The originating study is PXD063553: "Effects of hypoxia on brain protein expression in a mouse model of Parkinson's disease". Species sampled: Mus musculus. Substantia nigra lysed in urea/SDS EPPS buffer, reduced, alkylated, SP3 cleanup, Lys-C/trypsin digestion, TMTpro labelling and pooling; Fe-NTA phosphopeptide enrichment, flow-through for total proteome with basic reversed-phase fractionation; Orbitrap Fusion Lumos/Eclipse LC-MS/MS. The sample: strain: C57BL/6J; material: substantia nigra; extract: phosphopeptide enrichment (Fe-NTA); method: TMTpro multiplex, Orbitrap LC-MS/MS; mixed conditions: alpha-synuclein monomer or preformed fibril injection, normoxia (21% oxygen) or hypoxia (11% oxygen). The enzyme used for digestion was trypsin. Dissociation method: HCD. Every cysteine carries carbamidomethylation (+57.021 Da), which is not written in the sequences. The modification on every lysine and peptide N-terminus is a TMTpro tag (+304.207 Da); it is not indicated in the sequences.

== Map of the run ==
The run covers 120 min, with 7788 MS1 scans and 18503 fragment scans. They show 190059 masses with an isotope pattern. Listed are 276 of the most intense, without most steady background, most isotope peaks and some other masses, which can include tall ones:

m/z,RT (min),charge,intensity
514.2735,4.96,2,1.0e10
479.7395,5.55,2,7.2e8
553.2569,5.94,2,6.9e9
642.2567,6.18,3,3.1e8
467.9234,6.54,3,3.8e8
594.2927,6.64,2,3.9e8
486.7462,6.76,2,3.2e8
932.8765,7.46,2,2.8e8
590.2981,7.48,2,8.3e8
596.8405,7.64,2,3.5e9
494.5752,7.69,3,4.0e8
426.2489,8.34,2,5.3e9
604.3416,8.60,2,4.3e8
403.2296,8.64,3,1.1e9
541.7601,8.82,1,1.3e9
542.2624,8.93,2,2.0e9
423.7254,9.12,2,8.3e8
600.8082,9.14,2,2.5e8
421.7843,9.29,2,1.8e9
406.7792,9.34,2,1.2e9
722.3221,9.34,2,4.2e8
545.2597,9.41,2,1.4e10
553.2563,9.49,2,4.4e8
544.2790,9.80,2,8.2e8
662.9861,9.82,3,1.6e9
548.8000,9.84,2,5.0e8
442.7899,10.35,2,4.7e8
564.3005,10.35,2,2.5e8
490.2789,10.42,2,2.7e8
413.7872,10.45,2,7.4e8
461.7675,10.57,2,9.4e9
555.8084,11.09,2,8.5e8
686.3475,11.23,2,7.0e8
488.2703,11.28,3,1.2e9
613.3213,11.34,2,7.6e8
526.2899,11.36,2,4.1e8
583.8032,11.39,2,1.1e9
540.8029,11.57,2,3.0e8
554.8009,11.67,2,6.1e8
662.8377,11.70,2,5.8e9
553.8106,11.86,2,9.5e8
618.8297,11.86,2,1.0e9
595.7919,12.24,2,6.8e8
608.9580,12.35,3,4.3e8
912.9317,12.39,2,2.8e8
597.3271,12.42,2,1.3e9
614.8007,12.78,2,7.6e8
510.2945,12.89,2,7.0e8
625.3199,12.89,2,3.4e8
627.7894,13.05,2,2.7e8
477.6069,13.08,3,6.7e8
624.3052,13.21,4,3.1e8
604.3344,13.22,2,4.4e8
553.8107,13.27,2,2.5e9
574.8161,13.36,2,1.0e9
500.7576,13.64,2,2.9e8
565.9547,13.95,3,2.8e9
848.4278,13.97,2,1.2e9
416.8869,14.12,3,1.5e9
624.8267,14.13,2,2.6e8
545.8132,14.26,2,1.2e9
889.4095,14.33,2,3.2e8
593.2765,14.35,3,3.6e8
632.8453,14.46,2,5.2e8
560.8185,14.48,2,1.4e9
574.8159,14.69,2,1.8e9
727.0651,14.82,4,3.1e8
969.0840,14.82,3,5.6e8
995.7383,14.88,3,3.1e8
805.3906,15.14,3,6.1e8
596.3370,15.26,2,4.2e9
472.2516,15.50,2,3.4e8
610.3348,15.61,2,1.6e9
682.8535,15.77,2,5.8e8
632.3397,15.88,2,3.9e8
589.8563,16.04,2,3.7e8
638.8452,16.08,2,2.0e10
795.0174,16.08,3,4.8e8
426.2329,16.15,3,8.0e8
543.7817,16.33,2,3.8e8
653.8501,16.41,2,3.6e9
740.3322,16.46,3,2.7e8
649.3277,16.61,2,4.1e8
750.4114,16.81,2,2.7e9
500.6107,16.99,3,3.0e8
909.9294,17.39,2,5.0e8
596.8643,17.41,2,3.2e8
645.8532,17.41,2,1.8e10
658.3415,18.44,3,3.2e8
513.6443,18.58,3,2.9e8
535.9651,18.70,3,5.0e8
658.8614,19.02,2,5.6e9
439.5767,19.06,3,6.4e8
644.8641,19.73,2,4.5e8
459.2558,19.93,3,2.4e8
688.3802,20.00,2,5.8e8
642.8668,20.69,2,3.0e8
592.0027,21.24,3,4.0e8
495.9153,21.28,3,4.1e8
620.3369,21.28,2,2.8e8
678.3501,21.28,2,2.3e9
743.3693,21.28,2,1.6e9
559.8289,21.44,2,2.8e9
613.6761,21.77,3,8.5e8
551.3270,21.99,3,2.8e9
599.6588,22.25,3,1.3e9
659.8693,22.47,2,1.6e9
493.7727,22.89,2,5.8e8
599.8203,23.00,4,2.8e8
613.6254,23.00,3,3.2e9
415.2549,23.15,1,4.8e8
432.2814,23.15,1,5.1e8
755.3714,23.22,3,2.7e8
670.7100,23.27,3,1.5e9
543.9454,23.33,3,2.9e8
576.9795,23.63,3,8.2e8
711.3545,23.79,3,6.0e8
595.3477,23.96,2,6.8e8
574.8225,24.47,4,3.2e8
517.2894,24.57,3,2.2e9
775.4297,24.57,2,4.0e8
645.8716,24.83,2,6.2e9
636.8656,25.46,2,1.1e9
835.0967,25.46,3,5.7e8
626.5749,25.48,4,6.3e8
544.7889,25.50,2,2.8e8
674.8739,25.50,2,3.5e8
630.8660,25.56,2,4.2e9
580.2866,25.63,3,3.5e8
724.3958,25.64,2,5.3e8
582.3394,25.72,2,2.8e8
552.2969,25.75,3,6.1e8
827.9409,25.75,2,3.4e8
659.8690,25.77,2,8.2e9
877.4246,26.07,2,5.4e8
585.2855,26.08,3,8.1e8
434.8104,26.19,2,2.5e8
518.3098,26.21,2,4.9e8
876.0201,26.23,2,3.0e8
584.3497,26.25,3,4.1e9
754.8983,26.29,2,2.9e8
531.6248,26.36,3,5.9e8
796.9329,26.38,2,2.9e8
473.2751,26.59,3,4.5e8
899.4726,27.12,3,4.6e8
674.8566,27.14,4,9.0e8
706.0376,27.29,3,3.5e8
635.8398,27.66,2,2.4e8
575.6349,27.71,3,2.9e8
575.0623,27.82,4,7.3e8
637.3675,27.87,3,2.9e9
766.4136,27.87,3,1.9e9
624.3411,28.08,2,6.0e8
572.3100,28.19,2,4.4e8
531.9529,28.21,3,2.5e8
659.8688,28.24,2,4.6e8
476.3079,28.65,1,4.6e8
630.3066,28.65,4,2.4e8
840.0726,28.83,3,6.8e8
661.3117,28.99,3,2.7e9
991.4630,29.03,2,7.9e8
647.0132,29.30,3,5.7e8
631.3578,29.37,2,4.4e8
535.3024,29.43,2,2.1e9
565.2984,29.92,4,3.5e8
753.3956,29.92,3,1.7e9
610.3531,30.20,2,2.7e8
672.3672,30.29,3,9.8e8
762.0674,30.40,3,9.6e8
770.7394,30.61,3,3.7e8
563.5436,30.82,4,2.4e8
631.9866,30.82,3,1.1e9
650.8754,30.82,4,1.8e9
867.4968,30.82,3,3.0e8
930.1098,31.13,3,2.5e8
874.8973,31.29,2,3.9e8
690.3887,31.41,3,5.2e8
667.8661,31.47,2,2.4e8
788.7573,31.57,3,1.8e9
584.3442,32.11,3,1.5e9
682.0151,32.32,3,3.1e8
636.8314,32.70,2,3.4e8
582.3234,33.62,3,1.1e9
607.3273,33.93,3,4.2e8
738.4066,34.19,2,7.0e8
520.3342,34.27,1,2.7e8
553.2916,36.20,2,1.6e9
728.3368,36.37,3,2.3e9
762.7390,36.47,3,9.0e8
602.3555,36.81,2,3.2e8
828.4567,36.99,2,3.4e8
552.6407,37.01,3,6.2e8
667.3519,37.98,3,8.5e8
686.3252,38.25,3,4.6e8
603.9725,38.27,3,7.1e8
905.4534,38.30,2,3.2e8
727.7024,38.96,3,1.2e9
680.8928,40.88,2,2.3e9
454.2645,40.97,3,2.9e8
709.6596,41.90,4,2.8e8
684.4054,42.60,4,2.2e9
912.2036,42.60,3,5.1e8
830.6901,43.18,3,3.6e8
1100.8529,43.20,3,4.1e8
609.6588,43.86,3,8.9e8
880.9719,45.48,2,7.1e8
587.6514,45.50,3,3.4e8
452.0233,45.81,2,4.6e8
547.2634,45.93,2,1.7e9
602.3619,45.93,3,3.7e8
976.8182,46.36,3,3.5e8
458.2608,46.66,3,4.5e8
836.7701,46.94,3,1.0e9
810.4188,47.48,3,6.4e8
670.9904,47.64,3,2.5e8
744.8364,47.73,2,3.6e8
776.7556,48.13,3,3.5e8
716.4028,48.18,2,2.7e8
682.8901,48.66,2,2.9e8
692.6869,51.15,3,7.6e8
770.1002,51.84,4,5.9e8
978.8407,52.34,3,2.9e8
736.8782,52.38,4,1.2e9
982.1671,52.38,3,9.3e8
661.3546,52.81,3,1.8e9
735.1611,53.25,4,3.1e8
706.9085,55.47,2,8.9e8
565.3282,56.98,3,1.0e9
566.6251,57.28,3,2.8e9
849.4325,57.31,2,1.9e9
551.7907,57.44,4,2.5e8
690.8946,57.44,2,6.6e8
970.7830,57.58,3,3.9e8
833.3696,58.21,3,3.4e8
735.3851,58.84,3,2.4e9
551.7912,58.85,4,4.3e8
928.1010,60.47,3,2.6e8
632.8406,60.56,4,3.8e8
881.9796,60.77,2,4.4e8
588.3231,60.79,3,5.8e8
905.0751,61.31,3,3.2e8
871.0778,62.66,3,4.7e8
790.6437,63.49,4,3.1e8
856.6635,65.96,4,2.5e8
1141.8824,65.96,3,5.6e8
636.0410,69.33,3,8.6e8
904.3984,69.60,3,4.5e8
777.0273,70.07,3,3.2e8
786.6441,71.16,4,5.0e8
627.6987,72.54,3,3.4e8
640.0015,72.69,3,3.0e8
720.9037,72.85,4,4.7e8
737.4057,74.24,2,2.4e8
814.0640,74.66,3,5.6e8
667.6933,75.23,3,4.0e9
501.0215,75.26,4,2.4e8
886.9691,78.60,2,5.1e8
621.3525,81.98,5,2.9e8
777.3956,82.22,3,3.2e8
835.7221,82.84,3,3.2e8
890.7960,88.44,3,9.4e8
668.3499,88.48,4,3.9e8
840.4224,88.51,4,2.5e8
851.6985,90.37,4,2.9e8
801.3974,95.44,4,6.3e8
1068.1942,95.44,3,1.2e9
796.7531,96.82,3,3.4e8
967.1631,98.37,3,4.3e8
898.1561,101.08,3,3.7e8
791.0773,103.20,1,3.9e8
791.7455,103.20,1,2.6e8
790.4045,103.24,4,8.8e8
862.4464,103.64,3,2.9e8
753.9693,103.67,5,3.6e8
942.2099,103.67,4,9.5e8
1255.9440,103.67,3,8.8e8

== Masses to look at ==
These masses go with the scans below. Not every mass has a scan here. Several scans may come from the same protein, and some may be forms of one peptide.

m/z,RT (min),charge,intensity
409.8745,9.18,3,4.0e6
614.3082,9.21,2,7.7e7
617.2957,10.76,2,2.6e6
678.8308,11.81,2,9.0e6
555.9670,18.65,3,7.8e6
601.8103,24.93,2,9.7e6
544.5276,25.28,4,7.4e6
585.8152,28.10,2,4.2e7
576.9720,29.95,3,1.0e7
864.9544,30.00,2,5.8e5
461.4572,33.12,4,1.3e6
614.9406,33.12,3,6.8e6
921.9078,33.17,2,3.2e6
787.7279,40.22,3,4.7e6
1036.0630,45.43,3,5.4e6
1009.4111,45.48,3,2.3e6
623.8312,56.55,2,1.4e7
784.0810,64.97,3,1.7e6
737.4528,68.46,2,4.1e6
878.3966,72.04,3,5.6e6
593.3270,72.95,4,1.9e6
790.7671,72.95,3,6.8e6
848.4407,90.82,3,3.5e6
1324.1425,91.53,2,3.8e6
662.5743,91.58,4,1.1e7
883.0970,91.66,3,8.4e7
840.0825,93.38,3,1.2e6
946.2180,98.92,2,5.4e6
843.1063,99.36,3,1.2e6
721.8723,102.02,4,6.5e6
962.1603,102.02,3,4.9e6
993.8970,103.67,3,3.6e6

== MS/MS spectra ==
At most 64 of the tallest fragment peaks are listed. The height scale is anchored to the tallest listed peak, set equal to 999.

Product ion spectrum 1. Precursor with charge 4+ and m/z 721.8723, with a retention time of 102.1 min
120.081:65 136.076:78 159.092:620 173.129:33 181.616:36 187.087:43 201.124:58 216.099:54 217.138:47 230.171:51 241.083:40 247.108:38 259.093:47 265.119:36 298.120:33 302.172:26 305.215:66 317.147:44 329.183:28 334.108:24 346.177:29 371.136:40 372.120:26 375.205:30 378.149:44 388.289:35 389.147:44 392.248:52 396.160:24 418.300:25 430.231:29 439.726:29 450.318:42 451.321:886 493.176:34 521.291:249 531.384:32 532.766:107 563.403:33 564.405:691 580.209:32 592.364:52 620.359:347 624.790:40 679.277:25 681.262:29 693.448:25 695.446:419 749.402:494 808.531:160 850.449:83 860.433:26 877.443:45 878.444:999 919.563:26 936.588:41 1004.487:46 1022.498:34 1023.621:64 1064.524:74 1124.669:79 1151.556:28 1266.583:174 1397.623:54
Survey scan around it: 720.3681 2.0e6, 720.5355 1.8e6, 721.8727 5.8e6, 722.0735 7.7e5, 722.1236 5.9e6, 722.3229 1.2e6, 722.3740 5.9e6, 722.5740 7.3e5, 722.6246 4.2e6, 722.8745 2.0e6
Peak labels: y1 +K 451.321 | y2 +L 564.405 | y3 +M 695.446 | y4 +L 808.531 | y5 +Q 936.588 | y6 +S 1023.621 | y7 +T 1124.669 | b1 +S 392.248 | b2 +E 521.291 | b3 +V 620.359 | b4 +E 749.402 | b5 +E 878.444 | b6 +W 1064.524 | b7 +S 1151.556 | b8 +D 1266.583 | b9 +M 1397.623 | y5-NH3 919.563 | b5-H2O 860.433 | a3 592.364 | a5 850.449 | int TV-CO 173.129 | int TV 201.124 | int SQ 216.099 | int EE-H2O 241.083 | int YT-H2O 247.108 | int EE 259.093 | int YT 265.119 | int TVT 302.172 | int TSQ 317.147 | int SQL 329.183 | int SDM 334.108 | int WSD-H2O 371.136 | int MYT-H2O 378.149 | int WSD 389.147 | int MYT 396.160 | int TSQL 430.231 | Y immonium 136.076 | W immonium 159.092 | cleaved tag 305.215
Hits:
* SEVEEWSDMYTVTSQLMLK - 99%

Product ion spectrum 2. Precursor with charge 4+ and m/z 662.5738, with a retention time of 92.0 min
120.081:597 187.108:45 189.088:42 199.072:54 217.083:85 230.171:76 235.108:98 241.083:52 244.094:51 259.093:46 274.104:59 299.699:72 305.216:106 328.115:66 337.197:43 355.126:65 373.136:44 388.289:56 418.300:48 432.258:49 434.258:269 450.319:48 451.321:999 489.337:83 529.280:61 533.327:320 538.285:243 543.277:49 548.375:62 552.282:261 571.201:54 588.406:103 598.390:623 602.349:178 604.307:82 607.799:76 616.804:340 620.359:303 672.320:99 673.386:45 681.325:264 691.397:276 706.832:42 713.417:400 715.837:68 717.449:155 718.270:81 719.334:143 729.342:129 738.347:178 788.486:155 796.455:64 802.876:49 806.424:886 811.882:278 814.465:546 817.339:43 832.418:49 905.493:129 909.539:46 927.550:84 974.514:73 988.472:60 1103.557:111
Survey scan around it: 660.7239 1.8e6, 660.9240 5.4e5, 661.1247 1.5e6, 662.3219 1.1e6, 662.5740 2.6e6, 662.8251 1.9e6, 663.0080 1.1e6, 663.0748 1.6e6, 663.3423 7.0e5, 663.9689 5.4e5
Peak labels: y1 +K 451.321 | y2 +F 598.390 | y2(2+) 299.699 | y3 +D 713.417 | y4 +T 814.465 | y5 +L 927.550 | b1 +E 434.258 | b2 +V 533.327 | b3 +S 620.359 | b4 +A 691.397 | b5 +D 806.424 | b6 +V 905.493 | y4-H2O 796.455 | y5-H2O 909.539 | b3-H2O 602.349 | b4-H2O 673.386 | b7-H3PO4 974.514 | b8-H3PO4 1103.557 | int VS 187.108 | int TD-CO 189.088 | int TD-H2O 199.072 | int TD 217.083 | int EE-H2O 241.083 | int EN 244.094 | int EE 259.093 | int SAD 274.104 | int EEN-H2O 355.126 | int EEN 373.136 | F immonium 120.081 | cleaved tag 305.216
Hits:
* EVSADVS(+79.97)EEENFLTDFK - 99%

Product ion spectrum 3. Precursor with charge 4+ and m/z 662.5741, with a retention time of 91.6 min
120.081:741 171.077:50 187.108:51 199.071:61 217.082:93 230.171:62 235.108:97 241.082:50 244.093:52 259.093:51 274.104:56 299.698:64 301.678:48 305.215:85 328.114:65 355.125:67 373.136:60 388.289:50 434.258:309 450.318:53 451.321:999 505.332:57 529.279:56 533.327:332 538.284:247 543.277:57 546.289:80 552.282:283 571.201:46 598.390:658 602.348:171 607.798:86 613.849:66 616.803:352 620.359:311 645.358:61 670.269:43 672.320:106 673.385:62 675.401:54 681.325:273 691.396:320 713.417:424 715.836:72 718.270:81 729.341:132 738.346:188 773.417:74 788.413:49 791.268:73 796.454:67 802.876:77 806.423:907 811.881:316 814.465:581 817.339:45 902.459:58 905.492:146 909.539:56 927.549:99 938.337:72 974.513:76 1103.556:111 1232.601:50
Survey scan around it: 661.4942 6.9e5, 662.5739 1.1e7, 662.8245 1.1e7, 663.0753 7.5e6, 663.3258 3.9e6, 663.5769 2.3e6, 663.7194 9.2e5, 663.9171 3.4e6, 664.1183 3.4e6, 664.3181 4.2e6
Same precursor as scan 2 and at about the same time. Shared peaks include that scan's b5, b6, y1, y2, y2(2+), y3, y4 and y5.
Peak labels: y1 +K 451.321 | y2 +F 598.390 | y2(2+) 299.698 | y3 +D 713.417 | y4 +T 814.465 | y5 +L 927.549 | b1 +E 434.258 | b2 +V 533.327 | b3 +S 620.359 | b4 +A 691.396 | b5 +D 806.423 | b6 +V 905.492 | y4-H2O 796.454 | y5-H2O 909.539 | b3-H2O 602.348 | b4-H2O 673.385 | b5-H2O 788.413 | b7-H3PO4 974.513 | b8-H3PO4 1103.556 | b9-H3PO4 1232.601 | a2 505.332 | int VS 187.108 | int TD-H2O 199.071 | int TD 217.082 | int EE-H2O 241.082 | int EN 244.093 | int EE 259.093 | int SAD 274.104 | int EEN-H2O 355.125 | int EEN 373.136 | F immonium 120.081 | cleaved tag 305.215
Hits:
* EVSADVS(+79.97)EEENFLTDFK - 99%

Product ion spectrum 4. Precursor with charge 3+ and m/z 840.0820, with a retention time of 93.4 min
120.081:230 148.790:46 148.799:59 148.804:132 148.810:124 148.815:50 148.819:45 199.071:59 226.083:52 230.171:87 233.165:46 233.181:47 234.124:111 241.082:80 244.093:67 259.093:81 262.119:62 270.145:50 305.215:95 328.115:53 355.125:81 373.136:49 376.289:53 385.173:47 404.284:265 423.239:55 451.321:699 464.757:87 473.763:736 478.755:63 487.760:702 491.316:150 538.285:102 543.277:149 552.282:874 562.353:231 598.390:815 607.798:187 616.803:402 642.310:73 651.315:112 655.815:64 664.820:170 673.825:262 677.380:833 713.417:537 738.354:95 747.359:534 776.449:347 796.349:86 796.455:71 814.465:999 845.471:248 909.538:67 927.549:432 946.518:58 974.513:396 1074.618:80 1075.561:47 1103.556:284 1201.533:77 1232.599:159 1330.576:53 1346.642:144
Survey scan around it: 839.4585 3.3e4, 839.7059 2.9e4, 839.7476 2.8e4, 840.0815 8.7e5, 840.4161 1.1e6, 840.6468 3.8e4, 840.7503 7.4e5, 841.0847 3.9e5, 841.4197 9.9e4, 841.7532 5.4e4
Compared with scan 2, this peptide measures about 129.04 Da lighter. Recurring here: scan 2's y1, y2, y3, y4 and y5. Shifted by that mass: scan 2's b2 to 404.284 (b1 here), b3 to 491.316 (b2 here), b4 to 562.353 (b3 here), b5 to 677.380 (b4 here), b6 to 776.449 (b5 here).
Peak labels: y1 +K 451.321 | y2 +F 598.390 | y3 +D 713.417 | y4 +T 814.465 | y5 +L 927.549 | y6 +F 1074.618 | b1 +V 404.284 | b2 +S 491.316 | b3 +A 562.353 | b4 +D 677.380 | b5 +V 776.449 | b8 +S(+79.97)EE 1201.533 | b9 +E 1330.576 | y4-H2O 796.455 | y5-H2O 909.538 | b6-H3PO4 845.471 | b7-H3PO4 974.513 | b8-H3PO4 1103.556 | b9-H3PO4 1232.599 | b10-H3PO4 1346.642 | a1 376.289 | int EN-H2O 226.083 | int NF-CO 234.124 | int EE-H2O 241.082 | int EN 244.093 | int EE 259.093 | int NF 262.119 | int EEN-H2O 355.125 | int EEN 373.136 | F immonium 120.081 | cleaved tag 305.215
Hits:
* VSADVS(+79.97)EEENFLTDFK - 99%

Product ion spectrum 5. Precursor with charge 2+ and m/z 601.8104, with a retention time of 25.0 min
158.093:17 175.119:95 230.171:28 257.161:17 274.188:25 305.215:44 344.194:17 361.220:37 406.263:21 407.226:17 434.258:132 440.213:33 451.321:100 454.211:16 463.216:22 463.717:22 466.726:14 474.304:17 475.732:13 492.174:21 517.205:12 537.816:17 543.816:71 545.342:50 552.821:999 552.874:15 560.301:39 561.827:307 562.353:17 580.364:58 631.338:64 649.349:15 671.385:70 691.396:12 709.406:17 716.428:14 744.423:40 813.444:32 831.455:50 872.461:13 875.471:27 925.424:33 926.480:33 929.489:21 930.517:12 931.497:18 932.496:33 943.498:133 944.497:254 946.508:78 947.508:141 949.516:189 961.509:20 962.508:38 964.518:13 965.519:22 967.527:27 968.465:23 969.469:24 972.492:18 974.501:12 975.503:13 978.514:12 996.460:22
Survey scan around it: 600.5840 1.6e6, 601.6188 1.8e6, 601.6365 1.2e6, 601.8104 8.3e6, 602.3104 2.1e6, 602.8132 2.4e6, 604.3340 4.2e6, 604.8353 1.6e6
Peak labels: y1 +R 175.119 | y2 +V 274.188 | y3 +S 361.220 | y4 +L 474.304 | y5 +A 545.342 | b1 +E 434.258 | y1-NH3 158.093 | y2-NH3 257.161 | y3-NH3 344.194 | y7-H3PO4 671.385 | b3-H3PO4 560.301 | b4-H3PO4 631.338 | b5-H3PO4 744.423 | b6-H3PO4 831.455 | b7-H3PO4 930.517 | a1 406.263 | parent-H3PO4(2+) 552.821 | cleaved tag 305.215
Hits:
* EGS(+79.97)ALSVR - 99%

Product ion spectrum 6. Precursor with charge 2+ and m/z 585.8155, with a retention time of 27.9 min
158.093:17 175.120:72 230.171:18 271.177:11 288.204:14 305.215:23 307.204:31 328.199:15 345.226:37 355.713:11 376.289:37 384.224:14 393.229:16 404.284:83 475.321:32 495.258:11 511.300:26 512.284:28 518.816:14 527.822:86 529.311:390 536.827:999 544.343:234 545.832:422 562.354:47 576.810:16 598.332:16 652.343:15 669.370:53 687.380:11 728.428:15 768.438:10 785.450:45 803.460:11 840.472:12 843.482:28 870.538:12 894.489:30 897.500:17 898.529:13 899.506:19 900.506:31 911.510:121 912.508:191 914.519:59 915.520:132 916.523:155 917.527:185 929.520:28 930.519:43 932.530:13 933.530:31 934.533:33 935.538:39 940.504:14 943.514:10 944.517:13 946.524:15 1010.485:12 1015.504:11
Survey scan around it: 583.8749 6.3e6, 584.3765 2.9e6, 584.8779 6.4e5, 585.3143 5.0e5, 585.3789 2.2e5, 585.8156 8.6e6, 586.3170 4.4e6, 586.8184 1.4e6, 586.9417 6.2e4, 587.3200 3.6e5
Peak labels: y1 +R 175.120 | y2 +L 288.204 | y3 +G 345.226 | y5 +PS 529.311 | b1 +V 404.284 | b2 +A 475.321 | y1-NH3 158.093 | y2-NH3 271.177 | y3-NH3 328.199 | y5-H2O 511.300 | y5-NH3 512.284 | y6-H3PO4 598.332 | y7-H3PO4 669.370 | b3-H3PO4 544.343 | b5-H3PO4 728.428 | b6-H3PO4 785.450 | b7-H3PO4 898.529 | a1 376.289 | parent-H3PO4(2+) 536.827 | parent-H2O(2+) 576.810 | cleaved tag 305.215
Hits:
* VAS(+79.97)PSGLR - 99%

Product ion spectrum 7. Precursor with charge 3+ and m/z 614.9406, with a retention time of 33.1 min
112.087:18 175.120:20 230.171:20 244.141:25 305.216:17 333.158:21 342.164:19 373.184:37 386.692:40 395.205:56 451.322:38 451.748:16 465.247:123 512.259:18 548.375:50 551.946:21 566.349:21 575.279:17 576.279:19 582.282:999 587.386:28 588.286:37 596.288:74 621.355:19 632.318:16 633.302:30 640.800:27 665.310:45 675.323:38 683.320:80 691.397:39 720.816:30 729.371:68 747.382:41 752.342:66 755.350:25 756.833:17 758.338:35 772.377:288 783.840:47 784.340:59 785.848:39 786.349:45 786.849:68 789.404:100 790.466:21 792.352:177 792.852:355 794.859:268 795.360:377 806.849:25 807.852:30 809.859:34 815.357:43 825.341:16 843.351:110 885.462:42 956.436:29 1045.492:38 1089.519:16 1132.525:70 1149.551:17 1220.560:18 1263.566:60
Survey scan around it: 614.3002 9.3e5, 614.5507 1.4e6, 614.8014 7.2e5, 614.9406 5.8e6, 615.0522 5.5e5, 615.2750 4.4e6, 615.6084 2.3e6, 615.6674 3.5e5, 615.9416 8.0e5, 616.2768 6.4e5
Peak labels: y1 +R 175.120 | b1 +C 465.247 | b2 +M 596.288 | b3 +S 683.320 | b4 +C 843.351 | b5 +L 956.436 | y2-H3PO4 244.141 | y3-H3PO4 373.184 | y6-H3PO4 789.404 | y6-H3PO4(2+) 395.205 | y7-H3PO4(2+) 451.748 | y9-H3PO4 1149.551 | y9-H3PO4(2+) 575.279 | y10-H3PO4(2+) 640.800 | b3-H2O 665.310 | b4-H2O 825.341 | a4 815.357 | parent-H3PO4(3+) 582.282 | R-NH3 immonium 112.087 | cleaved tag 305.216
Hits:
* CMSCLPYRES(+79.97)R - 99%

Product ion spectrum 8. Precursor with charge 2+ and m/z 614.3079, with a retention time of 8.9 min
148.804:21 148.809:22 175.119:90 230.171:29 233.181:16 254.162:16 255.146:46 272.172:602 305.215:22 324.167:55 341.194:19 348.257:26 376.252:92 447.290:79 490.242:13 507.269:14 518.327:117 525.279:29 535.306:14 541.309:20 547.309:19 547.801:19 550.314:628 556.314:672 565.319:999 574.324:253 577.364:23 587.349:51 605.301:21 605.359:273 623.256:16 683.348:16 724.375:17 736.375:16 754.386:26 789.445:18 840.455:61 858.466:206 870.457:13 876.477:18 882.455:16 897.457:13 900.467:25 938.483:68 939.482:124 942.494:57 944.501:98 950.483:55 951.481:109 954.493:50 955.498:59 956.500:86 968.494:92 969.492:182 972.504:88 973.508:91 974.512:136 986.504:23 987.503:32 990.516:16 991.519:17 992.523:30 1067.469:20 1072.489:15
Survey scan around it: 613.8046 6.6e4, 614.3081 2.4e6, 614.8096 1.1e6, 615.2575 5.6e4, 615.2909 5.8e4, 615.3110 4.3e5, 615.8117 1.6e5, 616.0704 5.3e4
Peak labels: y1 +R 175.119 | y2 +P 272.172 | y5 +PSS(+79.97) 623.256 | b1 +A 376.252 | b2 +A 447.290 | b3 +A 518.327 | b4 +S 605.359 | b6 +PS 789.445 | y2-H2O 254.162 | y2-NH3 255.146 | y3-H3PO4 341.194 | y5-H3PO4 525.279 | y7-H3PO4 683.348 | y8-H3PO4 754.386 | b4-H2O 587.349 | b7-H3PO4 858.466 | a1 348.257 | a4 577.364 | parent-H3PO4(2+) 565.319 | parent-H2O(2+) 605.301 | cleaved tag 305.215
Hits:
* AAASPSS(+79.97)PR - 99%

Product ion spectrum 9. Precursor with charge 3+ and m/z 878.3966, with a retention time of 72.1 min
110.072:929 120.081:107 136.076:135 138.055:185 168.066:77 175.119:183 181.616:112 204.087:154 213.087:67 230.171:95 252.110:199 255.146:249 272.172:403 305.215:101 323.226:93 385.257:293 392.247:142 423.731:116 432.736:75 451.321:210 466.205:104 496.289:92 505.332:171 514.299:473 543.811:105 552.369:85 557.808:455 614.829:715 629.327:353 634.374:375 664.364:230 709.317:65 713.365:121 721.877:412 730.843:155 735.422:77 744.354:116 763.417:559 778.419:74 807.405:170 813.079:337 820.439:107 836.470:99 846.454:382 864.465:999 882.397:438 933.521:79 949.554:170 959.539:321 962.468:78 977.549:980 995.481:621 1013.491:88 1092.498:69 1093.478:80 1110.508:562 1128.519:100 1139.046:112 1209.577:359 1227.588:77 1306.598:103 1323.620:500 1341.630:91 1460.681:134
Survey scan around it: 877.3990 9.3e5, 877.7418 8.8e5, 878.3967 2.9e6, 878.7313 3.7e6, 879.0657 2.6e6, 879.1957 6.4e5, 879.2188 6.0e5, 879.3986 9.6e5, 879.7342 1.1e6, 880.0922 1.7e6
Peak labels: y1 +R 175.119 | y2 +P 272.172 | y3 +L 385.257 | y4 +E 514.299 | y5 +D 629.327 | y6 +D 744.354 | b1 +S 392.247 | b2 +L 505.332 | b3 +E 634.374 | b4 +E 763.417 | b5 +T 864.465 | b6 +L 977.549 | b7(2+) +H 557.808 | b8(2+) +N 614.829 | b9(2+) +V 664.364 | b10(2+) +D 721.877 | b11(2+) +L 778.419 | y2-NH3 255.146 | y4-H2O 496.289 | b5-H2O 846.454 | b6-H2O 959.539 | b10-NH3(2+) 713.365 | a4 735.422 | a5 836.470 | a6 949.554 | int HN 252.110 | int HNVD 466.205 | H immonium 110.072 | cleaved tag 305.215
Hits:
* SLEETLHNVDLS(+79.97)S(+79.97)DDELPR - 99%

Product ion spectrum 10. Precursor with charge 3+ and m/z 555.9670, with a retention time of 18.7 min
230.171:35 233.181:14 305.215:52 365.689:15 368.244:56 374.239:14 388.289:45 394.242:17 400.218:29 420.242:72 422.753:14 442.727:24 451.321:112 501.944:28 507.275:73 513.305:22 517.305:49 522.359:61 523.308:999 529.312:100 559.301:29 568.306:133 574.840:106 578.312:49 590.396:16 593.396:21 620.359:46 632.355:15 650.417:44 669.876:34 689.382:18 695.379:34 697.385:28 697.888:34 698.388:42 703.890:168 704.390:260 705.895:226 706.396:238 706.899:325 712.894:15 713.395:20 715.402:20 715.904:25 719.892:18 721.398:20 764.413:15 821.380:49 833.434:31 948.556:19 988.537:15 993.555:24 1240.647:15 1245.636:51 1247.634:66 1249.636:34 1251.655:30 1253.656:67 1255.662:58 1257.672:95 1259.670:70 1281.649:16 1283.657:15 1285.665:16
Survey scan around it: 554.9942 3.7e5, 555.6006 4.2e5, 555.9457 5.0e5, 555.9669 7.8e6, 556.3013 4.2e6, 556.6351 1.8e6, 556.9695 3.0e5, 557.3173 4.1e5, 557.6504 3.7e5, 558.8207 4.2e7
Peak labels: y1 +K 451.321 | y3(2+) +QR 368.244 | b1 +D 420.242 | b2 +S 507.275 | b3 +L 620.359 | b5 +SG 764.413 | y2-NH3 590.396 | y6-H3PO4 948.556 | y8-H3PO4(2+) 574.840 | b4-H2O 689.382 | b6-H3PO4 833.434 | b8-H3PO4(2+) 559.301 | parent-H3PO4(3+) 523.308 | cleaved tag 305.215
Hits:
* DSLSGS(+79.97)QRK - 95%

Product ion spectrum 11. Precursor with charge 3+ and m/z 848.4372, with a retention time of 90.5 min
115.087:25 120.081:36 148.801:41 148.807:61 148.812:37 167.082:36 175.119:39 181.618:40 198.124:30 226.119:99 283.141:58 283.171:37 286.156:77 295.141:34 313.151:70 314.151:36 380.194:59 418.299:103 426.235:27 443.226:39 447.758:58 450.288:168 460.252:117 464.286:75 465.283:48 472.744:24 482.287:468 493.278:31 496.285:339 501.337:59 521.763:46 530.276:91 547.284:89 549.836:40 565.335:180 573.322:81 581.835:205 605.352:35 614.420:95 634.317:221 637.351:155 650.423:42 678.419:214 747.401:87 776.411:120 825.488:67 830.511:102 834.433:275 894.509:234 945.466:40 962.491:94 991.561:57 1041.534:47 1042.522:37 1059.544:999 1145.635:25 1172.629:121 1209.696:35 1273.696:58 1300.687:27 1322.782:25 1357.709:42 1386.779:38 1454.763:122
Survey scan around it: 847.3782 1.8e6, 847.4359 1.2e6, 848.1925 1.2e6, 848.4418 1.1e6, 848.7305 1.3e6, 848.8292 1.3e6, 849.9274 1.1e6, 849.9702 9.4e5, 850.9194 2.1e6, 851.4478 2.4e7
Peak labels: y1 +R 175.119 | y4 +PST 460.252 | y5 +S 547.284 | y6 +S 634.317 | y7 +L 747.401 | y8 +S 834.433 | y9 +Q 962.491 | y10 +P 1059.544 | y10(2+) 530.276 | y11 +L 1172.629 | y12 +Q 1300.687 | y13 +G 1357.709 | y14 +P 1454.763 | y15(2+) +P 776.411 | b1 +L 418.299 | b2 +M(+15.99) 565.335 | b3 +L 678.419 | b4 +F 825.488 | y4-NH3 443.226 | y9-NH3 945.466 | y9-H2O(2+) 472.744 | y10-H2O 1041.534 | y10-NH3 1042.522 | y10-NH3(2+) 521.763 | b2-CH4SO 501.337 | b3-CH4SO 614.420 | b5-H3PO4 894.509 | b6-H3PO4 991.561 | b8-H3PO4 1145.635 | b9-H3PO4 1273.696 | b10-H3PO4 1386.779 | a3 650.423 | int PQ-CO 198.124 | int PQ 226.119 | int PGQ 283.141 | int PQS-H2O 295.141 | int PQS 313.151 | int PPGQ 380.194 | int LPQS 426.235 | int PPGQL 493.278 | F immonium 120.081
Hits:
* LM(+15.99)LFS(+79.97)PPGQLPQSLSSPSTR - 99%

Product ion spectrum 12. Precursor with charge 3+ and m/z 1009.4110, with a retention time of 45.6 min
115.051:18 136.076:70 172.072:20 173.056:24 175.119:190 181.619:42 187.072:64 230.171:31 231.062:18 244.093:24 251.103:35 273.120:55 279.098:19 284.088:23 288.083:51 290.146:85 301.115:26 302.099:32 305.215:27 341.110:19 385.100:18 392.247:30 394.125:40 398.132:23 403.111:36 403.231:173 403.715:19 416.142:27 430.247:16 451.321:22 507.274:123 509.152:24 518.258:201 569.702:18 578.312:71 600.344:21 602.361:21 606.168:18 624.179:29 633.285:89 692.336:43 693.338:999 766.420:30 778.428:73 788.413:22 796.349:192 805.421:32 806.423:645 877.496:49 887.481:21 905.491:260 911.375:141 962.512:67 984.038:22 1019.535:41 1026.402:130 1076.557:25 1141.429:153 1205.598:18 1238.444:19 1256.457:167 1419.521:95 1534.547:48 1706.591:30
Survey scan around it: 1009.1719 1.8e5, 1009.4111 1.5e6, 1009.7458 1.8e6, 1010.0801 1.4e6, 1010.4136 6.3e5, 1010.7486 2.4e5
Peak labels: y1 +R 175.119 | y2 +D 290.146 | y3 +I 403.231 | y4 +D 518.258 | y5 +D 633.285 | y6 +Y 796.349 | y7 +D 911.375 | y8 +D 1026.402 | y9 +D 1141.429 | y10 +D 1256.457 | y11 +Y 1419.521 | y12 +D 1534.547 | y14 +GD 1706.591 | b1 +S 392.247 | b2 +D 507.274 | b3 +A 578.312 | b4 +D 693.338 | b5 +L 806.423 | b6 +V 905.491 | b7 +G 962.512 | b8 +G 1019.535 | b9 +G 1076.557 | b10 +E 1205.598 | y2-NH3 273.120 | y10-H2O 1238.444 | b5-H2O 788.413 | b6-H2O 887.481 | a5 778.428 | a6 877.496 | int GG 115.051 | int GGG 172.072 | int DG 173.056 | int DA 187.072 | int DD 231.062 | int GGE 244.093 | int DY-CO 251.103 | int DY 279.098 | int DGD 288.083 | int GGGE 301.115 | int DAD 302.099 | int DDY 394.125 | int DGDD 403.111 | int DDYD 509.152 | Y immonium 136.076 | cleaved tag 305.215
Hits:
* SDADLVGGGEDGDDYDDDDYDDIDR - 99%

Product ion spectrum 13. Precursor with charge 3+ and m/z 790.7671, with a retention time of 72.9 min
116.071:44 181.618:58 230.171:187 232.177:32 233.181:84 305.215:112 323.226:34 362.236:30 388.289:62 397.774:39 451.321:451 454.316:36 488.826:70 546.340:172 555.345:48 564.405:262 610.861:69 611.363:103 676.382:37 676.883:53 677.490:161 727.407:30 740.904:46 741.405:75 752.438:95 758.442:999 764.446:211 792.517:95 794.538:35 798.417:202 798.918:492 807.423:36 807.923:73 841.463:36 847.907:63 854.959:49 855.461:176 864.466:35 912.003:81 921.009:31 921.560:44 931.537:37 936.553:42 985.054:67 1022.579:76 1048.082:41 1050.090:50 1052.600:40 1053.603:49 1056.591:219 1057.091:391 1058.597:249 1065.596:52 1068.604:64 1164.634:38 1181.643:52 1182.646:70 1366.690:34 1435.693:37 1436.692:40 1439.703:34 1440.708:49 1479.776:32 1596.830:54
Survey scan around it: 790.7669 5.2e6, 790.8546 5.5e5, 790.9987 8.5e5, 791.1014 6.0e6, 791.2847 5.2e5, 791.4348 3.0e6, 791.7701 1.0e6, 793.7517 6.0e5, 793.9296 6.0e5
Peak labels: y1 +K 451.321 | y2 +I 564.405 | y3 +I 677.490 | y4 +D 792.517 | y5 +E 921.560 | y6 +M 1052.600 | y7 +E 1181.643 | b1 +G 362.236 | b2 +K 794.538 | b2(2+) 397.774 | b3(2+) +I 454.316 | b4-H3PO4(2+) 488.826 | b5-H3PO4(2+) 546.340 | b6-H3PO4(2+) 610.861 | b7-H3PO4(2+) 676.382 | b8-H3PO4(2+) 740.904 | b9-H3PO4(2+) 798.417 | b10-H3PO4(2+) 854.959 | cleaved tag 305.215 | b6-H3PO4(2+) isotope 611.363 | b7-H3PO4(2+) isotope 676.883 | b8-H3PO4(2+) isotope 741.405 | y6 isotope 1053.603 | y7 isotope 1182.646
Hits:
* GKIS(+79.97)DEMEDIIK - 99%

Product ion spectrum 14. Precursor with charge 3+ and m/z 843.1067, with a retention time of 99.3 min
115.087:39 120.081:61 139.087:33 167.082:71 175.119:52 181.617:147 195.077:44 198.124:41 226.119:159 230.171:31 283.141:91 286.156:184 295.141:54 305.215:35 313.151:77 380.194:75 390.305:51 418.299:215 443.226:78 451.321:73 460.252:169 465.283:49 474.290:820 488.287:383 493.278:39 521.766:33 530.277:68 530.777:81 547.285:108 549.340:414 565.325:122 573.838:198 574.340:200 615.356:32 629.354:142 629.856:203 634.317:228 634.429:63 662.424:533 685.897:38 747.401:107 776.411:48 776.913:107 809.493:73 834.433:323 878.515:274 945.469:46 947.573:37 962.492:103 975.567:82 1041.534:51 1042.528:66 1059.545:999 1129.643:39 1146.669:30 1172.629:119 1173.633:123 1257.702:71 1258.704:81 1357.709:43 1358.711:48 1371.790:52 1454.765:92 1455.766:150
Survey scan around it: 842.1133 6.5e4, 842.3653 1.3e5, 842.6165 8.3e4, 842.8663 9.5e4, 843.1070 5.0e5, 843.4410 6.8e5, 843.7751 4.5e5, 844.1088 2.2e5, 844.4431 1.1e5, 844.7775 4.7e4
Against scan 11, the neutral mass is about 15.99 Da lighter. Recurring here: that scan's y8, y9, y10, y10(2+), y11, y13, y14 and y15(2+). Shifted by that mass: scan 11's b2 to 549.340, b3 to 662.424, b4 to 809.493.
Peak labels: y1 +R 175.119 | y4 +PST 460.252 | y5 +S 547.285 | y6 +S 634.317 | y7 +L 747.401 | y8 +S 834.433 | y9 +Q 962.492 | y10 +P 1059.545 | y10(2+) 530.277 | y11 +L 1172.629 | y13 +GQ 1357.709 | y14 +P 1454.765 | y15(2+) +P 776.411 | b1 +L 418.299 | b2 +M 549.340 | b3 +L 662.424 | b4 +F 809.493 | y4-NH3 443.226 | y9-NH3 945.469 | y10-H2O 1041.534 | y10-NH3 1042.528 | y10-NH3(2+) 521.766 | b5-H3PO4 878.515 | b6-H3PO4 975.567 | b8-H3PO4 1129.643 | b9-H3PO4 1257.702 | a1 390.305 | a3 634.429 | int PQ-CO 198.124 | int PQ 226.119 | int PGQ 283.141 | int PQS-H2O 295.141 | int PQS 313.151 | int PPGQ 380.194 | int PPGQL 493.278 | F immonium 120.081 | cleaved tag 305.215 | y10(2+) isotope 530.777 | y11 isotope 1173.633 | b9-H3PO4 isotope 1258.704 | y13 isotope 1358.711 | y14 isotope 1455.766
Hits:
* LMLFS(+79.97)PPGQLPQSLSSPSTR - 99%

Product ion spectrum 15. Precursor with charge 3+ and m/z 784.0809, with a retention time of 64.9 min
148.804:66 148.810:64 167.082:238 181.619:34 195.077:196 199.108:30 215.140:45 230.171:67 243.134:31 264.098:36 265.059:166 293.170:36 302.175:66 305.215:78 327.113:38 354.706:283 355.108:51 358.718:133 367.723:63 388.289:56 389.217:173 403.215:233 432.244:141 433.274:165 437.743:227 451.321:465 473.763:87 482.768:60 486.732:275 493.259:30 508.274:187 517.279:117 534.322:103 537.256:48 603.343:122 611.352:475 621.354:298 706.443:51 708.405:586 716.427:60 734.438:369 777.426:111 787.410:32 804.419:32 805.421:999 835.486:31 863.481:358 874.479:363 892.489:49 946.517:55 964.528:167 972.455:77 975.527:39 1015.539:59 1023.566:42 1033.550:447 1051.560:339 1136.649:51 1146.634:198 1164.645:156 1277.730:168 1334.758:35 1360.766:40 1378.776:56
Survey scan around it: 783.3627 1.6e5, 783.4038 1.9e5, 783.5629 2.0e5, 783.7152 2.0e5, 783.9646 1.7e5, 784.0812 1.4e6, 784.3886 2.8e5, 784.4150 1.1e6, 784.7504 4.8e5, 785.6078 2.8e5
Peak labels: y1 +K 451.321 | y2 +C 611.352 | y3 +P 708.405 | y3(2+) 354.706 | y5 +PS(+79.97) 972.455 | y5(2+) 486.732 | y6(2+) +T 537.256 | b1 +Q 433.274 | b2 +T 534.322 | b3 +S 621.354 | b4 +L 734.438 | b5 +E 863.481 | b6 +T 964.528 | b7 +S 1051.560 | b8 +I 1164.645 | b9 +L 1277.730 | b10 +T 1378.776 | y4-H3PO4 777.426 | y4-H3PO4(2+) 389.217 | y5-H3PO4 874.479 | y5-H3PO4(2+) 437.743 | y6-H3PO4 975.527 | b3-H2O 603.343 | b4-H2O 716.427 | b6-H2O 946.517 | b7-H2O 1033.550 | b8-H2O 1146.634 | b10-H2O 1360.766 | a4 706.443 | a5 835.486 | a7 1023.566 | a8 1136.649 | int TP 199.108 | int LT 215.140 | int LE 243.134 | int PS(+79.97) 265.059 | cleaved tag 305.215
Hits:
* QTSLETSILTPS(+79.97)PCK - 99%

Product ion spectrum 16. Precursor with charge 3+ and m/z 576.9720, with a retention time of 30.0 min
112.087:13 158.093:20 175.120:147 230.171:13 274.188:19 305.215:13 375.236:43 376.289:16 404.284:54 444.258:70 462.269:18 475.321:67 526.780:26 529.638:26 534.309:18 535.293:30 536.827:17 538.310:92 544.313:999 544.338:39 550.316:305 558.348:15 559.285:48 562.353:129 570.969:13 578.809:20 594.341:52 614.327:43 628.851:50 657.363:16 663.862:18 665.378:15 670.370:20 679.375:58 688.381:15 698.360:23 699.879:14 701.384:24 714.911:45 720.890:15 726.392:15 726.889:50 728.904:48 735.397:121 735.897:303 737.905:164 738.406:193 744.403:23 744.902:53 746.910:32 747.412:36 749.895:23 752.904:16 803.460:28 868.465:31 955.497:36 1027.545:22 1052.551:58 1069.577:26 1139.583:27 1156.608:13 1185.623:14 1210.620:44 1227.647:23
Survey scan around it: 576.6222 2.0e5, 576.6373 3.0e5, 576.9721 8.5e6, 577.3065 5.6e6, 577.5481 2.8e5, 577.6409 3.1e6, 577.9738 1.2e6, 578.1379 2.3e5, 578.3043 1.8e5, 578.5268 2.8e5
Compared with scan 6, the neutral mass is about 558.28 Da heavier. Recurring here: that scan's b1, b2 and y1.
Peak labels: y1 +R 175.120 | y2 +V 274.188 | y3 +T 375.236 | b1 +V 404.284 | b2 +A 475.321 | b3 +S 562.353 | b6 +PSG 803.460 | b8(2+) +LR 536.827 | b9(2+) +D 594.341 | y1-NH3 158.093 | y4-H3PO4 444.258 | y5-H3PO4 559.285 | y10-H3PO4 1069.577 | y10-H3PO4(2+) 535.293 | y11-H3PO4 1156.608 | y11-H3PO4(2+) 578.809 | y12-H3PO4 1227.647 | y12-H3PO4(2+) 614.327 | b3-H2O 544.338 | b10-H3PO4(2+) 628.851 | b11-H3PO4(2+) 679.375 | b12-H3PO4(2+) 728.904 | a1 376.289 | parent-H3PO4(3+) 544.313 | parent-H2O(3+) 570.969 | R-NH3 immonium 112.087 | cleaved tag 305.215
Hits:
* VASPSGLRDS(+79.97)TVR - 98%

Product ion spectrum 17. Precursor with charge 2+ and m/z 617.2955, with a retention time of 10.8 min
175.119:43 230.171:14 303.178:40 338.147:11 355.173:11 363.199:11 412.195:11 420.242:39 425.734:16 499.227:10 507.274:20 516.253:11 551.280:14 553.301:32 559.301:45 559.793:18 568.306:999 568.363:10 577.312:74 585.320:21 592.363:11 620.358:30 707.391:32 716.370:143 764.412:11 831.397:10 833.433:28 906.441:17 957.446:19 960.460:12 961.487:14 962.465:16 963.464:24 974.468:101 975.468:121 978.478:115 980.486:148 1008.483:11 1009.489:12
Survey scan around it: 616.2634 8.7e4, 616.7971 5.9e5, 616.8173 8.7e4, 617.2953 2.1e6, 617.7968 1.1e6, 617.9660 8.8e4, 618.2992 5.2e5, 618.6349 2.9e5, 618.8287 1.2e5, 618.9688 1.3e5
Compared with scan 10, this peptide measures about 432.30 Da lighter. The peaks in common include that scan's b1, b2, b3 and b5.
Peak labels: y1 +R 175.119 | y2 +Q 303.178 | b1 +D 420.242 | b2 +S 507.274 | b3 +L 620.358 | b4 +S 707.391 | b5 +G 764.412 | y5-H3PO4 516.253 | y7-H3PO4 716.370 | b6-H3PO4 833.433 | b7-H3PO4 961.487 | a3 592.363 | parent-H3PO4(2+) 568.306
Hits:
* DSLSGS(+79.97)QR - 99%

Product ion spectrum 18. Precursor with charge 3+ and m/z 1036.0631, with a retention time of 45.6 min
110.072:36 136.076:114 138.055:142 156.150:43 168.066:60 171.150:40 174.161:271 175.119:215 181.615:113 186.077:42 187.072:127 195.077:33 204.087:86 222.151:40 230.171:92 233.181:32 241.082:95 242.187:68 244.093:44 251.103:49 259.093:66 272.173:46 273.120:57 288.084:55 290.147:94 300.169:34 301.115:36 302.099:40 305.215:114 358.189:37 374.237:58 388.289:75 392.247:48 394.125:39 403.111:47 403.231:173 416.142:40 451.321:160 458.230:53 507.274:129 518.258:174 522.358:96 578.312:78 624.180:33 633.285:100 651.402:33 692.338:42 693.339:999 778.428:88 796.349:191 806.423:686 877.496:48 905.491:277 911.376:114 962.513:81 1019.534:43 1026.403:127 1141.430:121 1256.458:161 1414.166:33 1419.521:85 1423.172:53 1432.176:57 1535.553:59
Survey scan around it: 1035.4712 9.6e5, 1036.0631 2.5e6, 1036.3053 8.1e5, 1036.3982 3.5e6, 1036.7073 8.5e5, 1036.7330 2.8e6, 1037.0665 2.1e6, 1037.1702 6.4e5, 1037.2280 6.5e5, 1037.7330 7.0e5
Against scan 12, this peptide measures about 79.96 Da heavier. The peaks in common include scan 12's y3, y4, y5, y6, y7, y8, y9 and y10.
Peak labels: y1 +R 175.119 | y2 +D 290.147 | y3 +I 403.231 | y4 +D 518.258 | y5 +D 633.285 | y6 +Y 796.349 | y7 +D 911.376 | y8 +D 1026.403 | y9 +D 1141.430 | y10 +D 1256.458 | b1 +S 392.247 | b2 +D 507.274 | b3 +A 578.312 | b4 +D 693.339 | b5 +L 806.423 | b6 +V 905.491 | b7 +G 962.513 | b8 +G 1019.534 | y2-NH3 273.120 | a5 778.428 | a6 877.496 | int DA 187.072 | int GGE 244.093 | int DGD 288.084 | int GGGE 301.115 | int DAD 302.099 | int DDY 394.125 | int DGDD 403.111 | Y immonium 136.076 | cleaved tag 305.215
Hits:
* SDADLVGGGEDGDDY(+79.97)DDDDYDDIDR - 99%

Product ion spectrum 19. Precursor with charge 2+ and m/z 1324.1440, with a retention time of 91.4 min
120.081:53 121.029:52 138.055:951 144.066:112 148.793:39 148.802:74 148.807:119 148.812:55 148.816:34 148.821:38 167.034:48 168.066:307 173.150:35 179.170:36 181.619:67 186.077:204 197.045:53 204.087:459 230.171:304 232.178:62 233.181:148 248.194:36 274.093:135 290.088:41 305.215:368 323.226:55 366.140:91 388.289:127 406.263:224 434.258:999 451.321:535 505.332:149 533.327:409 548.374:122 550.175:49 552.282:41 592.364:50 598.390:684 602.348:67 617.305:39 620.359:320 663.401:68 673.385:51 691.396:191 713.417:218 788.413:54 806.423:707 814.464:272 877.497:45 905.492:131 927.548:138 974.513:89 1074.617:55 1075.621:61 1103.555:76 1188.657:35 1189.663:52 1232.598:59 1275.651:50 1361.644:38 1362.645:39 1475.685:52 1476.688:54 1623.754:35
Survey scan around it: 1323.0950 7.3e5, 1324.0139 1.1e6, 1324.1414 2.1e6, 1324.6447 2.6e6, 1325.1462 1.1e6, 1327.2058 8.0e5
Same neutral mass as scan 3, at another charge and at about the same time. Recurring here: that scan's b4, b5, b6, y1, y2, y3, y4 and y5.
Peak labels: y1 +K 451.321 | y2 +F 598.390 | y3 +D 713.417 | y4 +T 814.464 | y5 +L 927.548 | y6 +F 1074.617 | y7 +N 1188.657 | b1 +E 434.258 | b2 +V 533.327 | b3 +S 620.359 | b4 +A 691.396 | b5 +D 806.423 | b6 +V 905.492 | b3-H2O 602.348 | b4-H2O 673.385 | b5-H2O 788.413 | b7-H3PO4 974.513 | b8-H3PO4 1103.555 | b9-H3PO4 1232.598 | b10-H3PO4 1361.644 | b11-H3PO4 1475.685 | a1 406.263 | a2 505.332 | a3 592.364 | a4 663.401 | a6 877.497 | F immonium 120.081 | cleaved tag 305.215 | y6 isotope 1075.621 | b10-H3PO4 isotope 1362.645 | b11-H3PO4 isotope 1476.688
Hits:
* EVSADVS(+79.97)EEENFLTDFK - 99%

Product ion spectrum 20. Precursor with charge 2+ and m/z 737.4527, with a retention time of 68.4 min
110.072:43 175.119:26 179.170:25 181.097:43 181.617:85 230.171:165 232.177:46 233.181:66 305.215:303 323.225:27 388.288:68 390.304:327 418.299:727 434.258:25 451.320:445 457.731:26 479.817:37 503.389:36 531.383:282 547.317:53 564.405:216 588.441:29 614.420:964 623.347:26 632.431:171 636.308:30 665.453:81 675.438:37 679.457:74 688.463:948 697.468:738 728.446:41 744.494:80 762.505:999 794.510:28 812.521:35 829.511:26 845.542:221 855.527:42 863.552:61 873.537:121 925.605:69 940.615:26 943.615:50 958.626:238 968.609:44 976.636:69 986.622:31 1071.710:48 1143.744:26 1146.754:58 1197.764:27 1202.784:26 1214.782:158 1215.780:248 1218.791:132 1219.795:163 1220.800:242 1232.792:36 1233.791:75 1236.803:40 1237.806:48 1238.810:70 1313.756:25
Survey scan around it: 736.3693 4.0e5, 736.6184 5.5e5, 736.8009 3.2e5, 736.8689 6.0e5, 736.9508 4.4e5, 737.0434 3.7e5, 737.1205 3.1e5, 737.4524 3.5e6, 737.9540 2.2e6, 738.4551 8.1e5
Peak labels: y1 +K 451.320 | y2 +L 564.405 | y3 +T 665.453 | y4 +P 762.505 | b1 +I 418.299 | b2 +L 531.383 | y4-H2O 744.494 | y5-H3PO4 845.542 | y6-H3PO4 958.626 | y6-H3PO4(2+) 479.817 | b3-H3PO4 614.420 | b5-H3PO4 812.521 | b6-H3PO4 925.605 | a1 390.304 | a2 503.389 | parent-H3PO4(2+) 688.463 | parent-H2O(2+) 728.446 | cleaved tag 305.215
Hits:
* ILT(+79.97)PTLK - 50%
* LLT(+79.97)PTLK - 50%

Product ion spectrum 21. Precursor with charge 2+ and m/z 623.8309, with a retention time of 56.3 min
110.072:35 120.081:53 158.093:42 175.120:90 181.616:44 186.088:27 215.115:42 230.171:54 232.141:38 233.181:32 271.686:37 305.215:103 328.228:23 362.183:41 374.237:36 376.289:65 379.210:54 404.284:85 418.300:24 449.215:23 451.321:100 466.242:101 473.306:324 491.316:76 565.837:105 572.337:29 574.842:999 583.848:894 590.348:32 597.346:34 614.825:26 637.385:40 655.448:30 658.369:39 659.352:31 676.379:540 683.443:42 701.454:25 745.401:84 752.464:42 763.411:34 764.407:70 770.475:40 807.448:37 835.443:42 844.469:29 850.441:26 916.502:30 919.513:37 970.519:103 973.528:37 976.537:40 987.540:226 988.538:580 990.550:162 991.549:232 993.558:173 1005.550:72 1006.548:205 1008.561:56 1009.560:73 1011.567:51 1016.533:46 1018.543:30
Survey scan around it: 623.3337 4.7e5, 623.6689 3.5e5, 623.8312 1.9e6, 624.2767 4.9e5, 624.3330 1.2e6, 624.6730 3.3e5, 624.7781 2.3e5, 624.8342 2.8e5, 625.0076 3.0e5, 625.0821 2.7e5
Peak labels: y1 +R 175.120 | y2 +G 232.141 | y3 +F 379.210 | y4 +S 466.242 | y6 +PL 676.379 | b1 +V 404.284 | y1-NH3 158.093 | y2-NH3 215.115 | y3-NH3 362.183 | y4-NH3 449.215 | y6-H2O 658.369 | y6-NH3 659.352 | y7-H3PO4 745.401 | b2-H3PO4 473.306 | b4-H3PO4 683.443 | b4-H2O 763.411 | b5-H3PO4 770.475 | b5-H2O 850.441 | a1 376.289 | parent-H3PO4(2+) 574.842 | parent-H2O(2+) 614.825 | F immonium 120.081 | cleaved tag 305.215
Hits:
* VS(+79.97)PLSFGR - 99%

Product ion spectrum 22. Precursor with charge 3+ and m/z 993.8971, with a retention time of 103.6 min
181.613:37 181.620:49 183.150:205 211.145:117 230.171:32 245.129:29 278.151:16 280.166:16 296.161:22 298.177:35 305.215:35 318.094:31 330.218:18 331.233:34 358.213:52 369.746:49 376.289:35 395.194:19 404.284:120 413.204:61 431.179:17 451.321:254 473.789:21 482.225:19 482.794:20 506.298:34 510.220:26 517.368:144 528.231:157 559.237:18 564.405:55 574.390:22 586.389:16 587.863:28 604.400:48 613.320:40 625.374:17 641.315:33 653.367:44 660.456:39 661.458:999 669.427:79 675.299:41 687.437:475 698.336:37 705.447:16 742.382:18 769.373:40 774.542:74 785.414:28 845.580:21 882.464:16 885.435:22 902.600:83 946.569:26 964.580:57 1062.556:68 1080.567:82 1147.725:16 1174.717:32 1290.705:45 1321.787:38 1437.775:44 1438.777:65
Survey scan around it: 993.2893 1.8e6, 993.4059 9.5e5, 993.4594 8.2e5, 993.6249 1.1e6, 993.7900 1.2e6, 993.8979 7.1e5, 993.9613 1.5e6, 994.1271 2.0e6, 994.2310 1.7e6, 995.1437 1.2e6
Peak labels: y1 +K 451.321 | y2 +I 564.405 | y3 +P 661.458 | y3(2+) 331.233 | y4 +I 774.542 | y5 +A 845.580 | y6 +G 902.600 | b1 +V 404.284 | b2 +I 517.368 | b3 +S 604.400 | b4 +T(+79.97) 785.414 | b5 +P 882.464 | b7 +PT 1080.567 | b9 +PI 1290.705 | b10 +F 1437.775 | b3-H2O 586.389 | b4-H3PO4 687.437 | b7-H2O 1062.556 | a1 376.289 | int PI-CO 183.150 | int PI 211.145 | int FP 245.129 | int PPT-H2O 278.151 | int PIS-H2O 280.166 | int PPT 296.161 | int PIS 298.177 | int SDD 318.094 | int PIF 358.213 | int PISD 413.204 | int ISDD 431.179 | int PPTPI 506.298 | int PISDD 528.231 | int PISDDI 641.315 | int PPTPIF 653.367 | cleaved tag 305.215 | b10 isotope 1438.777
Hits:
* VIST(+79.97)PPTPIFPISDDIGAIPIK - 95%

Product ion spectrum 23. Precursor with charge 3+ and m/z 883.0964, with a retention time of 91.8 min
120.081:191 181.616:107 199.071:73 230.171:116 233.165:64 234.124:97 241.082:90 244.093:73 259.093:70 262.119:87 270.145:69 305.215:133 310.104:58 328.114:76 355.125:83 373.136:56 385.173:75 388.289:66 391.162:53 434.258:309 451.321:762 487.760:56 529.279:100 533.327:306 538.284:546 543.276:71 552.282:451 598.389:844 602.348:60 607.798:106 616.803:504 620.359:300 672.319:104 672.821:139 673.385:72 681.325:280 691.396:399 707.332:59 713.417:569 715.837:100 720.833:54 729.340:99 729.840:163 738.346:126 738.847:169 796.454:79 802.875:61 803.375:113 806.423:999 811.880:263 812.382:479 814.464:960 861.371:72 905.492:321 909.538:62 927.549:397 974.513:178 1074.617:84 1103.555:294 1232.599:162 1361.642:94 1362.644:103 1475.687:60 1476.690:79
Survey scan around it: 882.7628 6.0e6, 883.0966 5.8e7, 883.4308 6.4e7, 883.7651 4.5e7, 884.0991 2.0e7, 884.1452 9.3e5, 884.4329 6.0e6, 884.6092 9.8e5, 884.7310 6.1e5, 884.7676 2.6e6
Same neutral mass as scan 3, in a different charge state and at about the same time. The peaks in common include scan 3's b4, b5, b6, y1, y2, y3, y4 and y5.
Peak labels: y1 +K 451.321 | y2 +F 598.389 | y3 +D 713.417 | y4 +T 814.464 | y5 +L 927.549 | y6 +F 1074.617 | b1 +E 434.258 | b2 +V 533.327 | b3 +S 620.359 | b4 +A 691.396 | b5 +D 806.423 | b6 +V 905.492 | y4-H2O 796.454 | y5-H2O 909.538 | b3-H2O 602.348 | b4-H2O 673.385 | b7-H3PO4 974.513 | b8-H3PO4 1103.555 | b9-H3PO4 1232.599 | b10-H3PO4 1361.642 | b11-H3PO4 1475.687 | int NF-CO 234.124 | int EE-H2O 241.082 | int EN 244.093 | int EE 259.093 | int NF 262.119 | int EEN-H2O 355.125 | int EEN 373.136 | int ENF 391.162 | F immonium 120.081 | cleaved tag 305.215 | b10-H3PO4 isotope 1362.644 | b11-H3PO4 isotope 1476.690
Hits:
* EVSADVS(+79.97)EEENFLTDFK - 99%

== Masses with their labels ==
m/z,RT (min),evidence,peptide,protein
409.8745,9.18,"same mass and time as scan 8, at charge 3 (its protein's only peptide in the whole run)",AAASPSS(+79.97)PR,Kndc1 (rests on one peptide)
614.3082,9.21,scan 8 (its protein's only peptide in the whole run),AAASPSS(+79.97)PR,Kndc1 (rests on one peptide)
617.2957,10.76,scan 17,DSLSGS(+79.97)QR,Tsc1
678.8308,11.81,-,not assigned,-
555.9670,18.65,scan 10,DSLSGS(+79.97)QRK,Tsc1
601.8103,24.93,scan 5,EGS(+79.97)ALSVR,Kcnj10
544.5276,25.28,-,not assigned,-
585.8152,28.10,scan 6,VAS(+79.97)PSGLR,Kcnj10
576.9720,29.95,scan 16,VASPSGLRDS(+79.97)TVR,Kcnj10
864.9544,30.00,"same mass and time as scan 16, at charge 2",VASPSGLRDS(+79.97)TVR,Kcnj10
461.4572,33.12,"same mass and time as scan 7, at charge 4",CMSCLPYRES(+79.97)R,Ptprz1
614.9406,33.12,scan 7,CMSCLPYRES(+79.97)R,Ptprz1
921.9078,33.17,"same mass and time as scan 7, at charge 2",CMSCLPYRES(+79.97)R,Ptprz1
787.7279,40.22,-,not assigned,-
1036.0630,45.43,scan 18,SDADLVGGGEDGDDY(+79.97)DDDDYDDIDR,Ptprz1
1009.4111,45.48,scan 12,SDADLVGGGEDGDDYDDDDYDDIDR,Ptprz1
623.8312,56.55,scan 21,VS(+79.97)PLSFGR,Cavin2
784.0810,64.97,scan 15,QTSLETSILTPS(+79.97)PCK,Tsc1
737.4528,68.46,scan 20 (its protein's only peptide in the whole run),ILT(+79.97)PTLK (I or L uncertain),Acsl1 (or a close relative) (rests on one peptide)
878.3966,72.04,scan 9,SLEETLHNVDLS(+79.97)S(+79.97)DDELPR,Cavin2
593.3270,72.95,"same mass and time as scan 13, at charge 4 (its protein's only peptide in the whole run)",GKIS(+79.97)DEMEDIIK,Ggct (rests on one peptide)
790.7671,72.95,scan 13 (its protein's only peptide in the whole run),GKIS(+79.97)DEMEDIIK,Ggct (rests on one peptide)
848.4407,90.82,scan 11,LM(+15.99)LFS(+79.97)PPGQLPQSLSSPSTR,Tsc1
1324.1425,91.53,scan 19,EVSADVS(+79.97)EEENFLTDFK,Ptprz1
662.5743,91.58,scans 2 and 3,EVSADVS(+79.97)EEENFLTDFK,Ptprz1
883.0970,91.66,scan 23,EVSADVS(+79.97)EEENFLTDFK,Ptprz1
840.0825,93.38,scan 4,VSADVS(+79.97)EEENFLTDFK,Ptprz1
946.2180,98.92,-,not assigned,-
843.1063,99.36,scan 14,LMLFS(+79.97)PPGQLPQSLSSPSTR,Tsc1
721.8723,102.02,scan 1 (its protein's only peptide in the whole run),SEVEEWSDMYTVTSQLMLK,Cadm1 (rests on one peptide)
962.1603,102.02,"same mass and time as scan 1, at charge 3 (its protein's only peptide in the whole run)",SEVEEWSDMYTVTSQLMLK,Cadm1 (rests on one peptide)
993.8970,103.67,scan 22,VIST(+79.97)PPTPIFPISDDIGAIPIK,Ptprz1

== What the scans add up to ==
- Scans 2, 3, 4, 7, 12, 18, 19, 22 and 23: 5 peptides of Receptor-type tyrosine-protein phosphatase zeta (Ptprz1, B9EKR1). These scans cover residues 570-586, 1416-1440, 1448-1458 and 1678-1699 of its 2312 residues.
- Scans 5, 6 and 16: 3 peptides of ATP-sensitive inward rectifier potassium channel 10 (Kcnj10, Q9JM63). These scans cover residues 336-348 and 368-375 of its 379 residues.
- Scans 9 and 21: 2 peptides of Caveolae-associated protein 2 (Cavin2, Q63918). These scans cover residues 192-210 and 292-299 of its 418 residues.
- Scans 10, 11, 14, 15 and 17: 4 peptides of Hamartin (Tsc1, Q9EP53). These scans cover residues 317-336, 507-515 and 570-584 of its 1161 residues.